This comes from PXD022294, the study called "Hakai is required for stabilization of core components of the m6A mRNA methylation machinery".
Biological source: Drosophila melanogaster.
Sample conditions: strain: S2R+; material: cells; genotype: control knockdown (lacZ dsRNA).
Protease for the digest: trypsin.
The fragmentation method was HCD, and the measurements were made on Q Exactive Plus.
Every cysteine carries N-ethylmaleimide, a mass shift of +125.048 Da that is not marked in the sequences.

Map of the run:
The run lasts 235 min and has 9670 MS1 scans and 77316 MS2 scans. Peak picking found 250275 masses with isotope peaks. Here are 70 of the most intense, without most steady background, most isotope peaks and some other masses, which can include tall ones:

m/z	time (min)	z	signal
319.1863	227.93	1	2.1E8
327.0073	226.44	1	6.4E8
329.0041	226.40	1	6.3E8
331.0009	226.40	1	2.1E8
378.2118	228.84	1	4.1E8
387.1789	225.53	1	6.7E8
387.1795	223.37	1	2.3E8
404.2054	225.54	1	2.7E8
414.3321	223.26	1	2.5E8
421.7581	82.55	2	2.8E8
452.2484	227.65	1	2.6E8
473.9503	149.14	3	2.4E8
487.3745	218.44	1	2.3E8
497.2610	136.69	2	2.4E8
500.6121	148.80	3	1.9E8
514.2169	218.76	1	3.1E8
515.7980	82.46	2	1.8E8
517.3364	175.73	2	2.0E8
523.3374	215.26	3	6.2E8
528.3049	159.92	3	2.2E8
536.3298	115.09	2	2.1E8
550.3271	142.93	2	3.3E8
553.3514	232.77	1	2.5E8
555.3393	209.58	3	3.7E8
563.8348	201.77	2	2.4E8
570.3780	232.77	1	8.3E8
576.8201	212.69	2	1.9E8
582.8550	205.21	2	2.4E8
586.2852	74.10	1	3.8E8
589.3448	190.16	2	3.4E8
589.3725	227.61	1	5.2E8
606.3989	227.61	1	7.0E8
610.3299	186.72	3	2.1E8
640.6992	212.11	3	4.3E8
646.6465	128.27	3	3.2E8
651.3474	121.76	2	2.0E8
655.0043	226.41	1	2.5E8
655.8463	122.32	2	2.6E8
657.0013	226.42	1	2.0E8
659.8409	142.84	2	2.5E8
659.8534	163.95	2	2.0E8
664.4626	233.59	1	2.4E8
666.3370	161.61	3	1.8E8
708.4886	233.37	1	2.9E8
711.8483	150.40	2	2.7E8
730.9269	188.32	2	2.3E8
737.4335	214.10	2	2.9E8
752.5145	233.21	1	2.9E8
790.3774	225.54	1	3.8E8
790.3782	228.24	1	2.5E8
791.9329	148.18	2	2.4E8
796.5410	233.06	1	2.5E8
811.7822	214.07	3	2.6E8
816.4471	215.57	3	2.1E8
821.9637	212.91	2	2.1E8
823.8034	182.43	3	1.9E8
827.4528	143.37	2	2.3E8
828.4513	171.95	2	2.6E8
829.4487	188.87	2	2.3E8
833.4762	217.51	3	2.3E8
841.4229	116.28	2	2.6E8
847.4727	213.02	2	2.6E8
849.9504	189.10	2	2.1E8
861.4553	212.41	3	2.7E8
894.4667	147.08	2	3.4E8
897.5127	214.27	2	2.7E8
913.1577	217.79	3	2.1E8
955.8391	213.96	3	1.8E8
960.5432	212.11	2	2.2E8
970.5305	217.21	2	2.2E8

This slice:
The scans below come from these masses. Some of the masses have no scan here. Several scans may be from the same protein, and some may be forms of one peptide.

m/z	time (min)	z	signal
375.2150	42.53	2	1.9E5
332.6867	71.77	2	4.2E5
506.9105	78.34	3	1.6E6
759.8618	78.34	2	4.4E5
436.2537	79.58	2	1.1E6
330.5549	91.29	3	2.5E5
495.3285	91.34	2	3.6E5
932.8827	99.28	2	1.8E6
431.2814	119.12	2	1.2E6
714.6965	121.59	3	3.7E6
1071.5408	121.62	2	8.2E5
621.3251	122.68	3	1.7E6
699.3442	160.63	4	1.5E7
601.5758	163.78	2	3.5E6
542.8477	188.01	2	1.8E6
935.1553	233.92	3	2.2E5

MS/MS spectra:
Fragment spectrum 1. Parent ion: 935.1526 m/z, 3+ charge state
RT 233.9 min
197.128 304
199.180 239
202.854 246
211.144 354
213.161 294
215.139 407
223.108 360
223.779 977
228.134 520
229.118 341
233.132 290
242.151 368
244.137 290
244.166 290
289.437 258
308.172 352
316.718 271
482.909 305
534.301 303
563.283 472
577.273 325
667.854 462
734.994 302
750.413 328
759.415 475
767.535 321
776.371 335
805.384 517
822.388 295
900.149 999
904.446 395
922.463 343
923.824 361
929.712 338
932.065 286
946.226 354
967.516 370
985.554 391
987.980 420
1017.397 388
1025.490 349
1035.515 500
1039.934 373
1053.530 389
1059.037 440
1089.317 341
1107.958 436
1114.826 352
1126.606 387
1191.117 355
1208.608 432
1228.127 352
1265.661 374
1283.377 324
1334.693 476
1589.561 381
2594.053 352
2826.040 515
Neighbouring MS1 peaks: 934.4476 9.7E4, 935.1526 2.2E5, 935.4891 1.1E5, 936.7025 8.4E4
Identified fragments: nothing assigned
Sequence: unknown

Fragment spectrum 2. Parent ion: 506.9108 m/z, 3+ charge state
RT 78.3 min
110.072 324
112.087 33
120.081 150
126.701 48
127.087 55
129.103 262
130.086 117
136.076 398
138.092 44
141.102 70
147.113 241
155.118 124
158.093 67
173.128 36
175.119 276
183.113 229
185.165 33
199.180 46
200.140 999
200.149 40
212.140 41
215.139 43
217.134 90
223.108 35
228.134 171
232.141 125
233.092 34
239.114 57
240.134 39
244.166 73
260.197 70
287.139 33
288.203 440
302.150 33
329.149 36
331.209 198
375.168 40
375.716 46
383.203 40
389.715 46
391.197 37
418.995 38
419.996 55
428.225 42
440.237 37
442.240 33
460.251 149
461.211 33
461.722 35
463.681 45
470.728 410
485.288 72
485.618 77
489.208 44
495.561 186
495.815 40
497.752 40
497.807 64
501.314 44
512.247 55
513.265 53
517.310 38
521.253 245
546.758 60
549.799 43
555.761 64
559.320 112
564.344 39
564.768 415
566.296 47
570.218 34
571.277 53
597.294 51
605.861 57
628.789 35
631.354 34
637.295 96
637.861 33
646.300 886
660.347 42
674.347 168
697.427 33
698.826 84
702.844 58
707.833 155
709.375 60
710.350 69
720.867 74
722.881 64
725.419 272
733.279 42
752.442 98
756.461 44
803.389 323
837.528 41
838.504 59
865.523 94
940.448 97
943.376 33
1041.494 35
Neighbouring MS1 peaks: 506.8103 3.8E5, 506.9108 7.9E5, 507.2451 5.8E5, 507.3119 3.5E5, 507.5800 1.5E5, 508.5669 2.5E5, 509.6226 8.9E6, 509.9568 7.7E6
Identified fragments:
ion	m/z
immonium H	110.072
immonium R-17	112.087
immonium Y	136.076
y1-17	158.093
y1	175.119
a2	200.140
b2	228.134
y2	232.141
internal TH	239.114
y3	331.209
b3	391.197
y4-18	442.240
y4	460.251
y8-18^2	461.722
y8^2	470.728
internal YSTH	489.208
y9-18^2	512.247
y9^2	521.253
y10-18^2	555.761
y5	559.320
y10^2	564.768
y11-18^2	637.295
y11^2	646.300
y6	674.347
y12^2	702.844
y7	803.389
y8	940.448
b8-17	943.376
y9	1041.494
Sequence: NLYSTHEDVEVGR 99%
From: Hexosyltransferase (Chsy, Q7KUZ9)

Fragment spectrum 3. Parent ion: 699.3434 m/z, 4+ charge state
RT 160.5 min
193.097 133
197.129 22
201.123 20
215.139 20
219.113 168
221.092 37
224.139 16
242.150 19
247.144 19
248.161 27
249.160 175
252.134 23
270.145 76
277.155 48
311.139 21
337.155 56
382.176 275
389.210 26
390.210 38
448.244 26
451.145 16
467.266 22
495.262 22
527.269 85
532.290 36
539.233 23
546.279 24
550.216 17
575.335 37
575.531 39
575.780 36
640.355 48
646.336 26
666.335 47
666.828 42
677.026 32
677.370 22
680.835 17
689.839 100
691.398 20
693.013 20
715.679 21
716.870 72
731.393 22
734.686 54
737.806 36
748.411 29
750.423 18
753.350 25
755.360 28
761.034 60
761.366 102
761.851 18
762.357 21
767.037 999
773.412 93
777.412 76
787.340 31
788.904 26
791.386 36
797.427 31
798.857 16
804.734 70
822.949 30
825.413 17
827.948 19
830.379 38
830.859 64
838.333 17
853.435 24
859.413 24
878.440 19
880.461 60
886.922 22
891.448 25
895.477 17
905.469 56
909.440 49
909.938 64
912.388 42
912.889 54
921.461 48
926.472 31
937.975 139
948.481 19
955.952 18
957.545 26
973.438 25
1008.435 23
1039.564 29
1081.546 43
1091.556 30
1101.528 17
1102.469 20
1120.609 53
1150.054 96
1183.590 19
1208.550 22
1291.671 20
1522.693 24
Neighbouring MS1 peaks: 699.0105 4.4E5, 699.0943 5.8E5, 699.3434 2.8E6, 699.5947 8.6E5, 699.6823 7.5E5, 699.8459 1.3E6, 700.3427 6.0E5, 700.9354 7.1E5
Identified fragments: nothing assigned
Sequence: no peptide assigned

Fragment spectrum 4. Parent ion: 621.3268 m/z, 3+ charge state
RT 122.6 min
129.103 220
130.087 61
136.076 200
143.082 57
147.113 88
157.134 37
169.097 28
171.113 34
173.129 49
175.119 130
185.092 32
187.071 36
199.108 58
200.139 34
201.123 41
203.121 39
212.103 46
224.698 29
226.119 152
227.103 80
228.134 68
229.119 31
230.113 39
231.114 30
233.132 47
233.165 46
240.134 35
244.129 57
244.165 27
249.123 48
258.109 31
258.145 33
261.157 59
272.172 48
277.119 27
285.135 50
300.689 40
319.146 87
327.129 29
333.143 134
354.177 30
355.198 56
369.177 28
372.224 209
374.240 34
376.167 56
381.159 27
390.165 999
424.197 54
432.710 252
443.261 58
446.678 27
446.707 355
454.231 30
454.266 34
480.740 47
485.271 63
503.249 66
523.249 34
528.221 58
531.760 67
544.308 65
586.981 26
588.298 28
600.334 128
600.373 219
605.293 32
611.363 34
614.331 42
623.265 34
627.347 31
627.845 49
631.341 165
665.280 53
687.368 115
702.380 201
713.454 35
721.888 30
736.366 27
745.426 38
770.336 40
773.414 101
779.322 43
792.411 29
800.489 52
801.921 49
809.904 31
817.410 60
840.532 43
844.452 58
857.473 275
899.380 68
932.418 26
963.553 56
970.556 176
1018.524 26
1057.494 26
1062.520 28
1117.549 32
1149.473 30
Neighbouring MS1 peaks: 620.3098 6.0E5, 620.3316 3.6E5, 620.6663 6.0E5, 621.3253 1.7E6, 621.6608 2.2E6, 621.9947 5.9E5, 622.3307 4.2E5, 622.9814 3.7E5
Identified fragments:
ion	m/z
y1-18	129.103
y1-17	130.087
y1	147.113
internal LG	171.113
internal IS-28	173.129
internal SP	185.092
internal PE-28	199.108
internal NI-28	200.139
internal IS	201.123
internal PE	227.103
internal NI	228.134
internal GIS-18	240.134
y2-17	244.129
internal GIS	258.145
y2	261.157
b2	285.135
b5^2	333.143
internal GISP	355.198
y3	374.240
b6-18^2	381.159
b6^2	390.165
b7^2	446.707
internal PELN	454.231
y4-18	485.271
b8^2	503.249
b9-17^2	523.249
b4	528.221
b9^2	531.760
b10^2	588.298
y5	600.334
b5	665.280
y6	687.368
b6	779.322
y8	857.473
y9	970.556
b9	1062.520
Sequence: HFQDHNILGISPELNK 90%
From: Hexosyltransferase (Chsy, Q7KUZ9)
Another precursor seems to contribute: AATQLFISGEAAASTAPQK, charge 3, m/z 621.33; its peaks: b2 143.082, y3 372.224, y4 443.261, y5 544.308, y6 631.341, y7 702.380, b7 745.426, y8 773.414, y9 844.452, b10 1018.524, y12 1117.549

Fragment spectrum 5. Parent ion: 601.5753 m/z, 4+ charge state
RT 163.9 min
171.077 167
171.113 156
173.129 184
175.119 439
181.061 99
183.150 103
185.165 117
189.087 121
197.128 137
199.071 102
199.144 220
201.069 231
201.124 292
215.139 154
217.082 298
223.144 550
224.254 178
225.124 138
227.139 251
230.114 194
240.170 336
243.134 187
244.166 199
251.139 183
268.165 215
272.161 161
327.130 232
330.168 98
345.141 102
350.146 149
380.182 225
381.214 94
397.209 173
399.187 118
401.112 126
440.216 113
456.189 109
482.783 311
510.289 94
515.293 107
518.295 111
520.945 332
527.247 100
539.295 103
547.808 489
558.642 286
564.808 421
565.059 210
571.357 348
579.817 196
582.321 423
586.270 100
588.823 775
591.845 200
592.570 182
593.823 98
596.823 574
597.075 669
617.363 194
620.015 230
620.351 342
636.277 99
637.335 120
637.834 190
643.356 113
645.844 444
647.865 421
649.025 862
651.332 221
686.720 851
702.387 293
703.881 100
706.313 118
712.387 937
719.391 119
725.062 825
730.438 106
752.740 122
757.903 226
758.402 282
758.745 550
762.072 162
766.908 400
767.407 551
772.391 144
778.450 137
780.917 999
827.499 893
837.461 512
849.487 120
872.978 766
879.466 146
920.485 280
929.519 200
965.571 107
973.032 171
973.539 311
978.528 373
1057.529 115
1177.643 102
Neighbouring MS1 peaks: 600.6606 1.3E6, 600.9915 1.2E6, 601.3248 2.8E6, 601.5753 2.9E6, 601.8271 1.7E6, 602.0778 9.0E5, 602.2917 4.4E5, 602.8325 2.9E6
Identified fragments: nothing assigned
Sequence: no peptide assigned

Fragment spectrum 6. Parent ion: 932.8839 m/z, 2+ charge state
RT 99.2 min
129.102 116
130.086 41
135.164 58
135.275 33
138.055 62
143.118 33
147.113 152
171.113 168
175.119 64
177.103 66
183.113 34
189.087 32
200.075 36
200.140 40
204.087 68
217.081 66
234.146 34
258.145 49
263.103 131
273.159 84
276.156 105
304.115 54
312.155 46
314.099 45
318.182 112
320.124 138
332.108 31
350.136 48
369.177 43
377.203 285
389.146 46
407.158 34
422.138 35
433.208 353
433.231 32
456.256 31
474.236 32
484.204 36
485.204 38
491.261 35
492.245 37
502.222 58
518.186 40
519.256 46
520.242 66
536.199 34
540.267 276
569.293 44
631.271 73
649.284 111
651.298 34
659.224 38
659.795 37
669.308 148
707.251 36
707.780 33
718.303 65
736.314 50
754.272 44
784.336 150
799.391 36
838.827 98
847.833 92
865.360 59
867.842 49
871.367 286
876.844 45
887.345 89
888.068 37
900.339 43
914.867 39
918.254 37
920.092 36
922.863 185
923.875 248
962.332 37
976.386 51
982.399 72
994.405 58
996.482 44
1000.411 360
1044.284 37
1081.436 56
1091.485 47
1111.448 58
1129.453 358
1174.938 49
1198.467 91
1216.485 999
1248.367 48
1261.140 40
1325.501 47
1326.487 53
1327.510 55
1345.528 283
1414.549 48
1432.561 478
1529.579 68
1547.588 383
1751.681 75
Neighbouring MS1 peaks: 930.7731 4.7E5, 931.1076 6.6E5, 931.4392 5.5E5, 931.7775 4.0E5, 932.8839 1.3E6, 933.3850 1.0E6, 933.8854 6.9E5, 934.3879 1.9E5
Identified fragments:
ion	m/z
y1-18	129.102
y1-17	130.086
a2	143.118
y1	147.113
b2	171.113
internal SE-28	189.087
internal SE	217.081
y2-18	258.145
internal FD	263.103
y2	276.156
internal SES	304.115
internal DSE-18	314.099
b3	318.182
internal GFD	320.124
internal DSE	332.108
internal FDS	350.136
y3	377.203
internal GFDS	407.158
b4	433.208
a5	492.245
b5	520.242
y4	540.267
b6-18	631.271
b6	649.284
y5-18	651.298
y5	669.308
y12-18^2	707.780
b7-18	718.303
b7	736.314
y6	784.336
y14-18^2	838.827
y14^2	847.833
b8	865.360
y7	871.367
prec-18^2	923.875
b9-18	976.386
y8-18	982.399
b9	994.405
y8	1000.411
b10	1081.436
y9-18	1111.448
y9	1129.453
y10-18	1198.467
y10	1216.485
b12	1325.501
y11-18	1327.510
y11	1345.528
y12-18	1414.549
y12	1432.561
y13-18	1529.579
y13	1547.588
y15	1751.681
Sequence: LGFDSESEESDEYTEK 99%
From: Gp150, isoform D (Gp150, Q8MLT4)

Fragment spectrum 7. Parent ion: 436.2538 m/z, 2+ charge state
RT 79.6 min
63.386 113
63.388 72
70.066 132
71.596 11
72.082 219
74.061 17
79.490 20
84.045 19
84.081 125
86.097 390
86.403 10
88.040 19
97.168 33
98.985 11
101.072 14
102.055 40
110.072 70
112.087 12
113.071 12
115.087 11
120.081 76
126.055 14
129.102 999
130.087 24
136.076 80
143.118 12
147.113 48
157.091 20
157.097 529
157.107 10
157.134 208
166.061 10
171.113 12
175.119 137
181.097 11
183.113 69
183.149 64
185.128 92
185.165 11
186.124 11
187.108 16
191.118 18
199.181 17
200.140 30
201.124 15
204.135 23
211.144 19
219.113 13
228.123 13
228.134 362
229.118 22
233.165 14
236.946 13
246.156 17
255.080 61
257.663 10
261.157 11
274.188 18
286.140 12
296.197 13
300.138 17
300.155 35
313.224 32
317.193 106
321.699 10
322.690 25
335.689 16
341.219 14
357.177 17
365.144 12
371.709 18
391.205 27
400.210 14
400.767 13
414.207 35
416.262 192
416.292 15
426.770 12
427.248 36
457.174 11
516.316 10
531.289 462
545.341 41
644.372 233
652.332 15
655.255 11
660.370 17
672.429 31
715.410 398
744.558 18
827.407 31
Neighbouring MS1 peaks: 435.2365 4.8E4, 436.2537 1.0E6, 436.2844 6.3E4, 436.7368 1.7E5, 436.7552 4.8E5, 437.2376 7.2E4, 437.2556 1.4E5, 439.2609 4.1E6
Identified fragments:
ion	m/z
immonium V	72.082
immonium L/I	86.097
immonium D	88.040
immonium R-17	112.087
a2	129.102
internal VA-28	143.118
b2	157.097
y1-18	157.107
internal AL-28	157.134
internal VA	171.113
y1	175.119
internal AL	185.128
a3	200.140
internal LD-28	201.124
b3	228.134
internal LD	229.118
y2	246.156
internal DVA	286.140
internal ALD	300.155
a4	313.224
y3	317.193
y6^2	322.690
b4	341.219
internal DVAA	357.177
y4	416.262
prec-18^2	427.248
y5	531.289
y6	644.372
y7	715.410
Sequence: GVALDVAAR 99%
From: Hexosyltransferase (Chsy, Q7KUZ9)

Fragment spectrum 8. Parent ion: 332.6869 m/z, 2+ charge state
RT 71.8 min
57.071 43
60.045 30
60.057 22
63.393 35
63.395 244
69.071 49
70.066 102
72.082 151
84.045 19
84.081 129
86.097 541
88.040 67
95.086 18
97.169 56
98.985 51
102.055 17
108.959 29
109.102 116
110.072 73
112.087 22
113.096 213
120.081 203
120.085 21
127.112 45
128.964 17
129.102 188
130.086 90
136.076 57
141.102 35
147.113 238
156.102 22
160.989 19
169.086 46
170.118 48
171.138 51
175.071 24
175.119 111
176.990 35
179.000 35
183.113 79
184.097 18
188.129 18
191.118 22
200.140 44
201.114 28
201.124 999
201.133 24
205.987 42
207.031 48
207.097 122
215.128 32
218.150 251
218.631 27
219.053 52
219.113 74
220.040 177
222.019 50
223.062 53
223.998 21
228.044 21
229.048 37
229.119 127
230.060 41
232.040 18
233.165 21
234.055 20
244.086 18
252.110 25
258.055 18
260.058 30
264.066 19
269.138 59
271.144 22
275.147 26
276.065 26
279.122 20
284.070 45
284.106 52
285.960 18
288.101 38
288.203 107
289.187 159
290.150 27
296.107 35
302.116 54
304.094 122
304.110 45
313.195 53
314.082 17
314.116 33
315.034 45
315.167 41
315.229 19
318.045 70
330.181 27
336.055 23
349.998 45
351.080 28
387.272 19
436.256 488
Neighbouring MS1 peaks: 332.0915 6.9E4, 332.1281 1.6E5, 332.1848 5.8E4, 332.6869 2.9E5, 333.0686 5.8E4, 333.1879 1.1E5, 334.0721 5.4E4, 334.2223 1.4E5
Identified fragments: nothing assigned
Sequence: no peptide assigned

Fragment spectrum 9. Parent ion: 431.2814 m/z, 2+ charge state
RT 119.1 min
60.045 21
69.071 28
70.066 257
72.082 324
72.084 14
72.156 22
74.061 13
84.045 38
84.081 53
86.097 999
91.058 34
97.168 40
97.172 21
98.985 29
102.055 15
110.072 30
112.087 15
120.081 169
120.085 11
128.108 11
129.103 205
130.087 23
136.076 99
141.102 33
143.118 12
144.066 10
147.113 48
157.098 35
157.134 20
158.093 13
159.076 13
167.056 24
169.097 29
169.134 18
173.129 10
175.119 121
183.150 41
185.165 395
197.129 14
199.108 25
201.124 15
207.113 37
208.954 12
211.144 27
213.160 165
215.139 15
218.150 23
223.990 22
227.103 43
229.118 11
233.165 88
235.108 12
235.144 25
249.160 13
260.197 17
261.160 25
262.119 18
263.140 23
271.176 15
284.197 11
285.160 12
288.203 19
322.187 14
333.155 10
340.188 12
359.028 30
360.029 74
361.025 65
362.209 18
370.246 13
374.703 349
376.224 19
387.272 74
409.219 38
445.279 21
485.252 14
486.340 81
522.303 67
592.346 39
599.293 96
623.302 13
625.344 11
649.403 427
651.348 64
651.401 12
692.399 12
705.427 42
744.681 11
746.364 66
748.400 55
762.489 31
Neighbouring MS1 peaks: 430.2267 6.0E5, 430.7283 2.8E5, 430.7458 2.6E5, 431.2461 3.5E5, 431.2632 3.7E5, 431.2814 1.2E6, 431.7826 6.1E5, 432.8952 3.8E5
Identified fragments:
ion	m/z
immonium V	72.082
immonium L/I	86.097
immonium R-17	112.087
immonium Y	136.076
y1-17	158.093
y1	175.119
a2	185.165
b2	213.160
internal YV-28	235.144
internal YV	263.140
y2-17	271.176
y2	288.203
internal YVV	362.209
y3-17	370.246
b3	376.224
y3	387.272
y4	486.340
y5	649.403
y6	762.489
Sequence: VIYVVLR 99%
From: Gp150, isoform D (Gp150, Q8MLT4)

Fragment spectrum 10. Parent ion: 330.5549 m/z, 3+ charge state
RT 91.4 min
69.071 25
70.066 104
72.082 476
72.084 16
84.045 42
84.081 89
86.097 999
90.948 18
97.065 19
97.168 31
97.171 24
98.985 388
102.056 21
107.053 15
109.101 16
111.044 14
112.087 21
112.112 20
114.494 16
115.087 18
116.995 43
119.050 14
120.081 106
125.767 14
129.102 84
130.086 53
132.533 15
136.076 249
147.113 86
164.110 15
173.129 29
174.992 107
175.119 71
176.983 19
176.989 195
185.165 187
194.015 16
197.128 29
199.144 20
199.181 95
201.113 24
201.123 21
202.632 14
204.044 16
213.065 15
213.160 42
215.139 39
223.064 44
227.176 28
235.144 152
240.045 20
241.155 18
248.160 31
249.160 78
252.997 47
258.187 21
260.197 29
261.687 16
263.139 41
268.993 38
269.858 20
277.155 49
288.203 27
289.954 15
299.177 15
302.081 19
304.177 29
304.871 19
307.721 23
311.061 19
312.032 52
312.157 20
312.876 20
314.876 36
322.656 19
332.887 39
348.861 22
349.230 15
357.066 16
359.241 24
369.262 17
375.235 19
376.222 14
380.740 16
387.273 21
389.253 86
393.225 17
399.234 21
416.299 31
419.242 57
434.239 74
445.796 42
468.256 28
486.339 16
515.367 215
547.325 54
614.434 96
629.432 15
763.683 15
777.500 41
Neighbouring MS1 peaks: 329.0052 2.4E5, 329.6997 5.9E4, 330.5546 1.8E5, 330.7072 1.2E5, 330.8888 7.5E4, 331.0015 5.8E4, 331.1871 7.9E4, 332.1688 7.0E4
Compared with scan 9, the neutral mass is about 128.09 Da heavier. Shared peaks include that scan's b2 and b3. Shifted by that mass: that scan's y2 to 416.299 (y3 here), y3 to 515.367 (y4 here), y4 to 614.434 (y5 here), y5 to 777.500 (y6 here).
Identified fragments:
ion	m/z
immonium V	72.082
immonium K-17	84.081
immonium L/I	86.097
immonium R-17	112.087
y1-18	129.102
y1-17	130.086
immonium Y	136.076
y1	147.113
a2	185.165
internal VV	199.144
b2	213.160
internal YV-28	235.144
internal IY-28	249.160
y4^2	258.187
internal YV	263.139
internal IY	277.155
y5^2	307.721
internal VLR	369.262
b3	376.222
y6-17^2	380.740
y6^2	389.253
y3	416.299
y7^2	445.796
y4	515.367
y5	614.434
y6	777.500
Sequence: VIYVVLRK 99%
From: Gp150, isoform D (Gp150, Q8MLT4)

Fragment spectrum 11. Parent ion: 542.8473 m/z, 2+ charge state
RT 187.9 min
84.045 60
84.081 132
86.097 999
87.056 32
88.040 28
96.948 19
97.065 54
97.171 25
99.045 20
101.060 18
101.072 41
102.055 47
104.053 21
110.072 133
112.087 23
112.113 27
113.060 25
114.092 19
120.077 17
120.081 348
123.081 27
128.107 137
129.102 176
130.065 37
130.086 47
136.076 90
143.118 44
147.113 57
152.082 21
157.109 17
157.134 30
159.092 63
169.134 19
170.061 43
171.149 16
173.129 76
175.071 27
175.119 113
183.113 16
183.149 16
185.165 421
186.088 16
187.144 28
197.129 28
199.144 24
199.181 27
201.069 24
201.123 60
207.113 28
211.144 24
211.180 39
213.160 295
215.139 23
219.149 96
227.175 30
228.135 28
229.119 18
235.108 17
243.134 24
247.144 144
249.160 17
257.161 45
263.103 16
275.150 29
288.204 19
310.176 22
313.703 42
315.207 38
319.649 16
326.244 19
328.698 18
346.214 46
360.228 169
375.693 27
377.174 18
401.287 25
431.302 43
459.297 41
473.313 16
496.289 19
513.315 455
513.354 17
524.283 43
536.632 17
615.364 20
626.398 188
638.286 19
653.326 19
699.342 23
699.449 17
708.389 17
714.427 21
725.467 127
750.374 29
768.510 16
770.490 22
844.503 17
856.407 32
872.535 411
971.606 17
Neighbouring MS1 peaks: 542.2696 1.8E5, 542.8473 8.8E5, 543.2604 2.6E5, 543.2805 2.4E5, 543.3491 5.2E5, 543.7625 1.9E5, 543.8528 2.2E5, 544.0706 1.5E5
Identified fragments:
ion	m/z
immonium L/I	86.097
immonium R-17	112.087
immonium F	120.081
y1-18	157.109
y1	175.119
internal LP-28	183.149
a2	185.165
internal LP	211.144
b2	213.160
internal VF-28	219.149
internal VF	247.144
y5^2	257.161
y6^2	313.703
internal VFV	346.214
b3	360.228
a4	431.302
b4	459.297
y5-17	496.289
y5	513.315
y6	626.398
y7	725.467
y8	872.535
y9	971.606
Sequence: IVFVLPIAGR 99%
From: Hexosyltransferase (Chsy, Q7KUZ9)
Another precursor seems to contribute: SHDVAQAFANALLLR, charge 3, m/z 542.63; its peaks: y2 288.204, y3 401.287, b6 638.286, y6 699.449, y7 770.490

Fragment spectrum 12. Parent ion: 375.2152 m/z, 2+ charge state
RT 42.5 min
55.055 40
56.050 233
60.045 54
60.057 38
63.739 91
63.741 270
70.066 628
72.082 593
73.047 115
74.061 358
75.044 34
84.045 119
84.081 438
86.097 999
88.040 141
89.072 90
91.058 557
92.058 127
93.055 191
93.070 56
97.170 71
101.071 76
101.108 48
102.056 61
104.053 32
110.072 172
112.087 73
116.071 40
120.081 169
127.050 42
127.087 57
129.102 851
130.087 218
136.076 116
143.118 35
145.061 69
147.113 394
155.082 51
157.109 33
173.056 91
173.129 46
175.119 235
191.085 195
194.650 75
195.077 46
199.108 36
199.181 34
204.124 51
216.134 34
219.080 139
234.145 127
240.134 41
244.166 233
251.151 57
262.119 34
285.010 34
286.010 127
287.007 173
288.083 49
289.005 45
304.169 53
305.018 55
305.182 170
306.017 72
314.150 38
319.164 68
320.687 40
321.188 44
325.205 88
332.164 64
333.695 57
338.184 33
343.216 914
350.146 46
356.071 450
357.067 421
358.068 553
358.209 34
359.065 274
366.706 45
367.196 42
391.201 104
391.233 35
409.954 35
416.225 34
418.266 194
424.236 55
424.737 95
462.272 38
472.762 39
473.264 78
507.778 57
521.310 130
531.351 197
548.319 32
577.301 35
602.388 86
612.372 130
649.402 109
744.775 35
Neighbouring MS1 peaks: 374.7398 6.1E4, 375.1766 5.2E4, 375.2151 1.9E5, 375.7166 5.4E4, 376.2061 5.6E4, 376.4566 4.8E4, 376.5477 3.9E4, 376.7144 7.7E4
Identified fragments:
ion	m/z
immonium S	60.045
immonium K-17	84.081
immonium L/I	86.097
immonium K	101.108
immonium M	104.053
y1-18	129.102
y1-17	130.087
y1	147.113
b2-64	155.082
a2	191.085
y2-18	216.134
b2	219.080
y2	234.145
a3	304.169
y3	305.182
b3-18	314.150
b3	332.164
prec-64^2	343.216
prec-17^2	366.706
y4	418.266
y5	531.351
y6	602.388
Sequence: M(+15.99)ALLASK 99%
From: Gp150, isoform D (Gp150, Q8MLT4)

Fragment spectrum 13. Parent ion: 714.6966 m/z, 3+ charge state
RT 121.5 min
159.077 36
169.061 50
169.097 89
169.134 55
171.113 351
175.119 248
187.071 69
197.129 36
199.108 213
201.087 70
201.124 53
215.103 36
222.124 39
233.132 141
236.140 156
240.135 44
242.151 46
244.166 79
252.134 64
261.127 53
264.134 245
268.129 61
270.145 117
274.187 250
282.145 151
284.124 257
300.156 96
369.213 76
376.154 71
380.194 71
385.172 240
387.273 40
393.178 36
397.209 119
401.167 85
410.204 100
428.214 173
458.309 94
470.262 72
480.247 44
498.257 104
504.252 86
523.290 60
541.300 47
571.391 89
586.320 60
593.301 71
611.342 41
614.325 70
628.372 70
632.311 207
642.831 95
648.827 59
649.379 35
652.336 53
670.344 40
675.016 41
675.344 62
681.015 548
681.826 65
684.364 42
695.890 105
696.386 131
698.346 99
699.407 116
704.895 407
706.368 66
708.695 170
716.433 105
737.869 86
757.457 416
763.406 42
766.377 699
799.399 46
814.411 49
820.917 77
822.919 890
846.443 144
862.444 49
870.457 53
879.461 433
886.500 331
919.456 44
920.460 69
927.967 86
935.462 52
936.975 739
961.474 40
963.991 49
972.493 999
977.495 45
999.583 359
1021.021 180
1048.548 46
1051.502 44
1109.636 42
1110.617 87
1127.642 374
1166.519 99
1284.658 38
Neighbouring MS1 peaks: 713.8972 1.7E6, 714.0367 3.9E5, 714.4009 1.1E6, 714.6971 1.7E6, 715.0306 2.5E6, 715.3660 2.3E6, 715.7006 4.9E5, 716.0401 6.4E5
Identified fragments:
ion	m/z
internal AD-28	159.077
internal PA	169.097
a2	171.113
y1	175.119
internal AD	187.071
b2	199.108
a3	242.151
b3-18	252.134
b3	270.145
internal PAD	284.124
internal ADI	300.156
b4	385.172
internal PADI	397.209
a5	470.262
b5-18	480.247
b5	498.257
y4	504.252
b6	611.342
y5	632.311
b12^2	648.827
y18^3	681.015
prec-18^3	708.695
y12^2	737.869
y13^2	766.377
y14-17^2	814.411
y14^2	822.919
y7	846.443
y15-18^2	870.457
y15^2	879.461
b17^2	920.460
y16-18^2	927.967
y16^2	936.975
y8	961.474
y17^2	972.493
y18^2	1021.021
Sequence: TPADIIGLRDEDTIQNSQR 99%
From: Hexosyltransferase (Chsy, Q7KUZ9)

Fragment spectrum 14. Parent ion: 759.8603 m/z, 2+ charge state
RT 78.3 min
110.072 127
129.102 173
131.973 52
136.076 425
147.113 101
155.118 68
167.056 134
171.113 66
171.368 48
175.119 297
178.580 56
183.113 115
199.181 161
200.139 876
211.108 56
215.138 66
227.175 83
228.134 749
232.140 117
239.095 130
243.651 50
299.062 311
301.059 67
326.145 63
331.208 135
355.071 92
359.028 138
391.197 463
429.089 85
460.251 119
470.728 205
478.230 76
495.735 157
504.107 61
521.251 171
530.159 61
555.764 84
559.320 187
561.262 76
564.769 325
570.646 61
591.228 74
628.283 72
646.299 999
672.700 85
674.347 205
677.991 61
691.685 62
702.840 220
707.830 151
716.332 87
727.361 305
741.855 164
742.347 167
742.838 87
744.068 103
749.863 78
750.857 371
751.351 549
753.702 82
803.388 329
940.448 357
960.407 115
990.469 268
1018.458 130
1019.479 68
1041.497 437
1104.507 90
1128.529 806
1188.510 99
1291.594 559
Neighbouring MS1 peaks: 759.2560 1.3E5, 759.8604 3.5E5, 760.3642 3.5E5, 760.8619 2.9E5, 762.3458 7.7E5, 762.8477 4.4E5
Same neutral mass as scan 2, in a different charge state and at about the same time. Recurring here: scan 2's y7, y8, y8^2, y9, y9^2, y10^2, y11^2 and y12^2.
Identified fragments:
ion	m/z
immonium H	110.072
immonium Y	136.076
y1	175.119
a2	200.139
b2-17	211.108
b2	228.134
y2	232.140
internal STH	326.145
y3	331.208
b3	391.197
y4	460.251
y8^2	470.728
b4	478.230
y9^2	521.251
y10-18^2	555.764
y5	559.320
b5-18	561.262
y10^2	564.769
y11^2	646.299
y6	674.347
y12^2	702.840
b6	716.332
prec-18^2	750.857
prec-17^2	751.351
y7	803.388
y8	940.448
b8	960.407
y9	1041.497
y10	1128.529
b10	1188.510
y11	1291.594
Sequence: NLYSTHEDVEVGR 99%
From: Hexosyltransferase (Chsy, Q7KUZ9)

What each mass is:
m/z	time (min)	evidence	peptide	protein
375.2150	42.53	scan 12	M(+15.99)ALLASK	Gp150
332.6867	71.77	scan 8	unknown	-
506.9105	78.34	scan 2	NLYSTHEDVEVGR	Chsy
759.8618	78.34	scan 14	NLYSTHEDVEVGR	Chsy
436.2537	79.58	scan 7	GVALDVAAR	Chsy
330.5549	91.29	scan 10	VIYVVLRK	Gp150
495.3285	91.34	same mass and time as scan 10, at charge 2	VIYVVLRK	Gp150
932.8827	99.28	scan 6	LGFDSESEESDEYTEK	Gp150
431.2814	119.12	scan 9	VIYVVLR	Gp150
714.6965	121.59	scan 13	TPADIIGLRDEDTIQNSQR	Chsy
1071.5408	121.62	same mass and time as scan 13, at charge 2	TPADIIGLRDEDTIQNSQR	Chsy
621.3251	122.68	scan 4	HFQDHNILGISPELNK	Chsy
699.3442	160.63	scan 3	unknown	-
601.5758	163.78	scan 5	unknown	-
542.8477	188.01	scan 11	IVFVLPIAGR	Chsy
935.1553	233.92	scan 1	unknown	-

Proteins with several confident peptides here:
- Scans 2, 4, 7, 11, 13 and 14: 5 peptides of Hexosyltransferase (Chsy, Q7KUZ9). These scans cover residues 50-68, 228-240, 350-365, 527-536 and 602-610 of its 832 residues.
- Scans 6, 9, 10 and 12: 4 peptides of Gp150, isoform D (Gp150, Q8MLT4). These scans cover residues 969-984, 1016-1023 and 1030-1036 of its 1076 residues.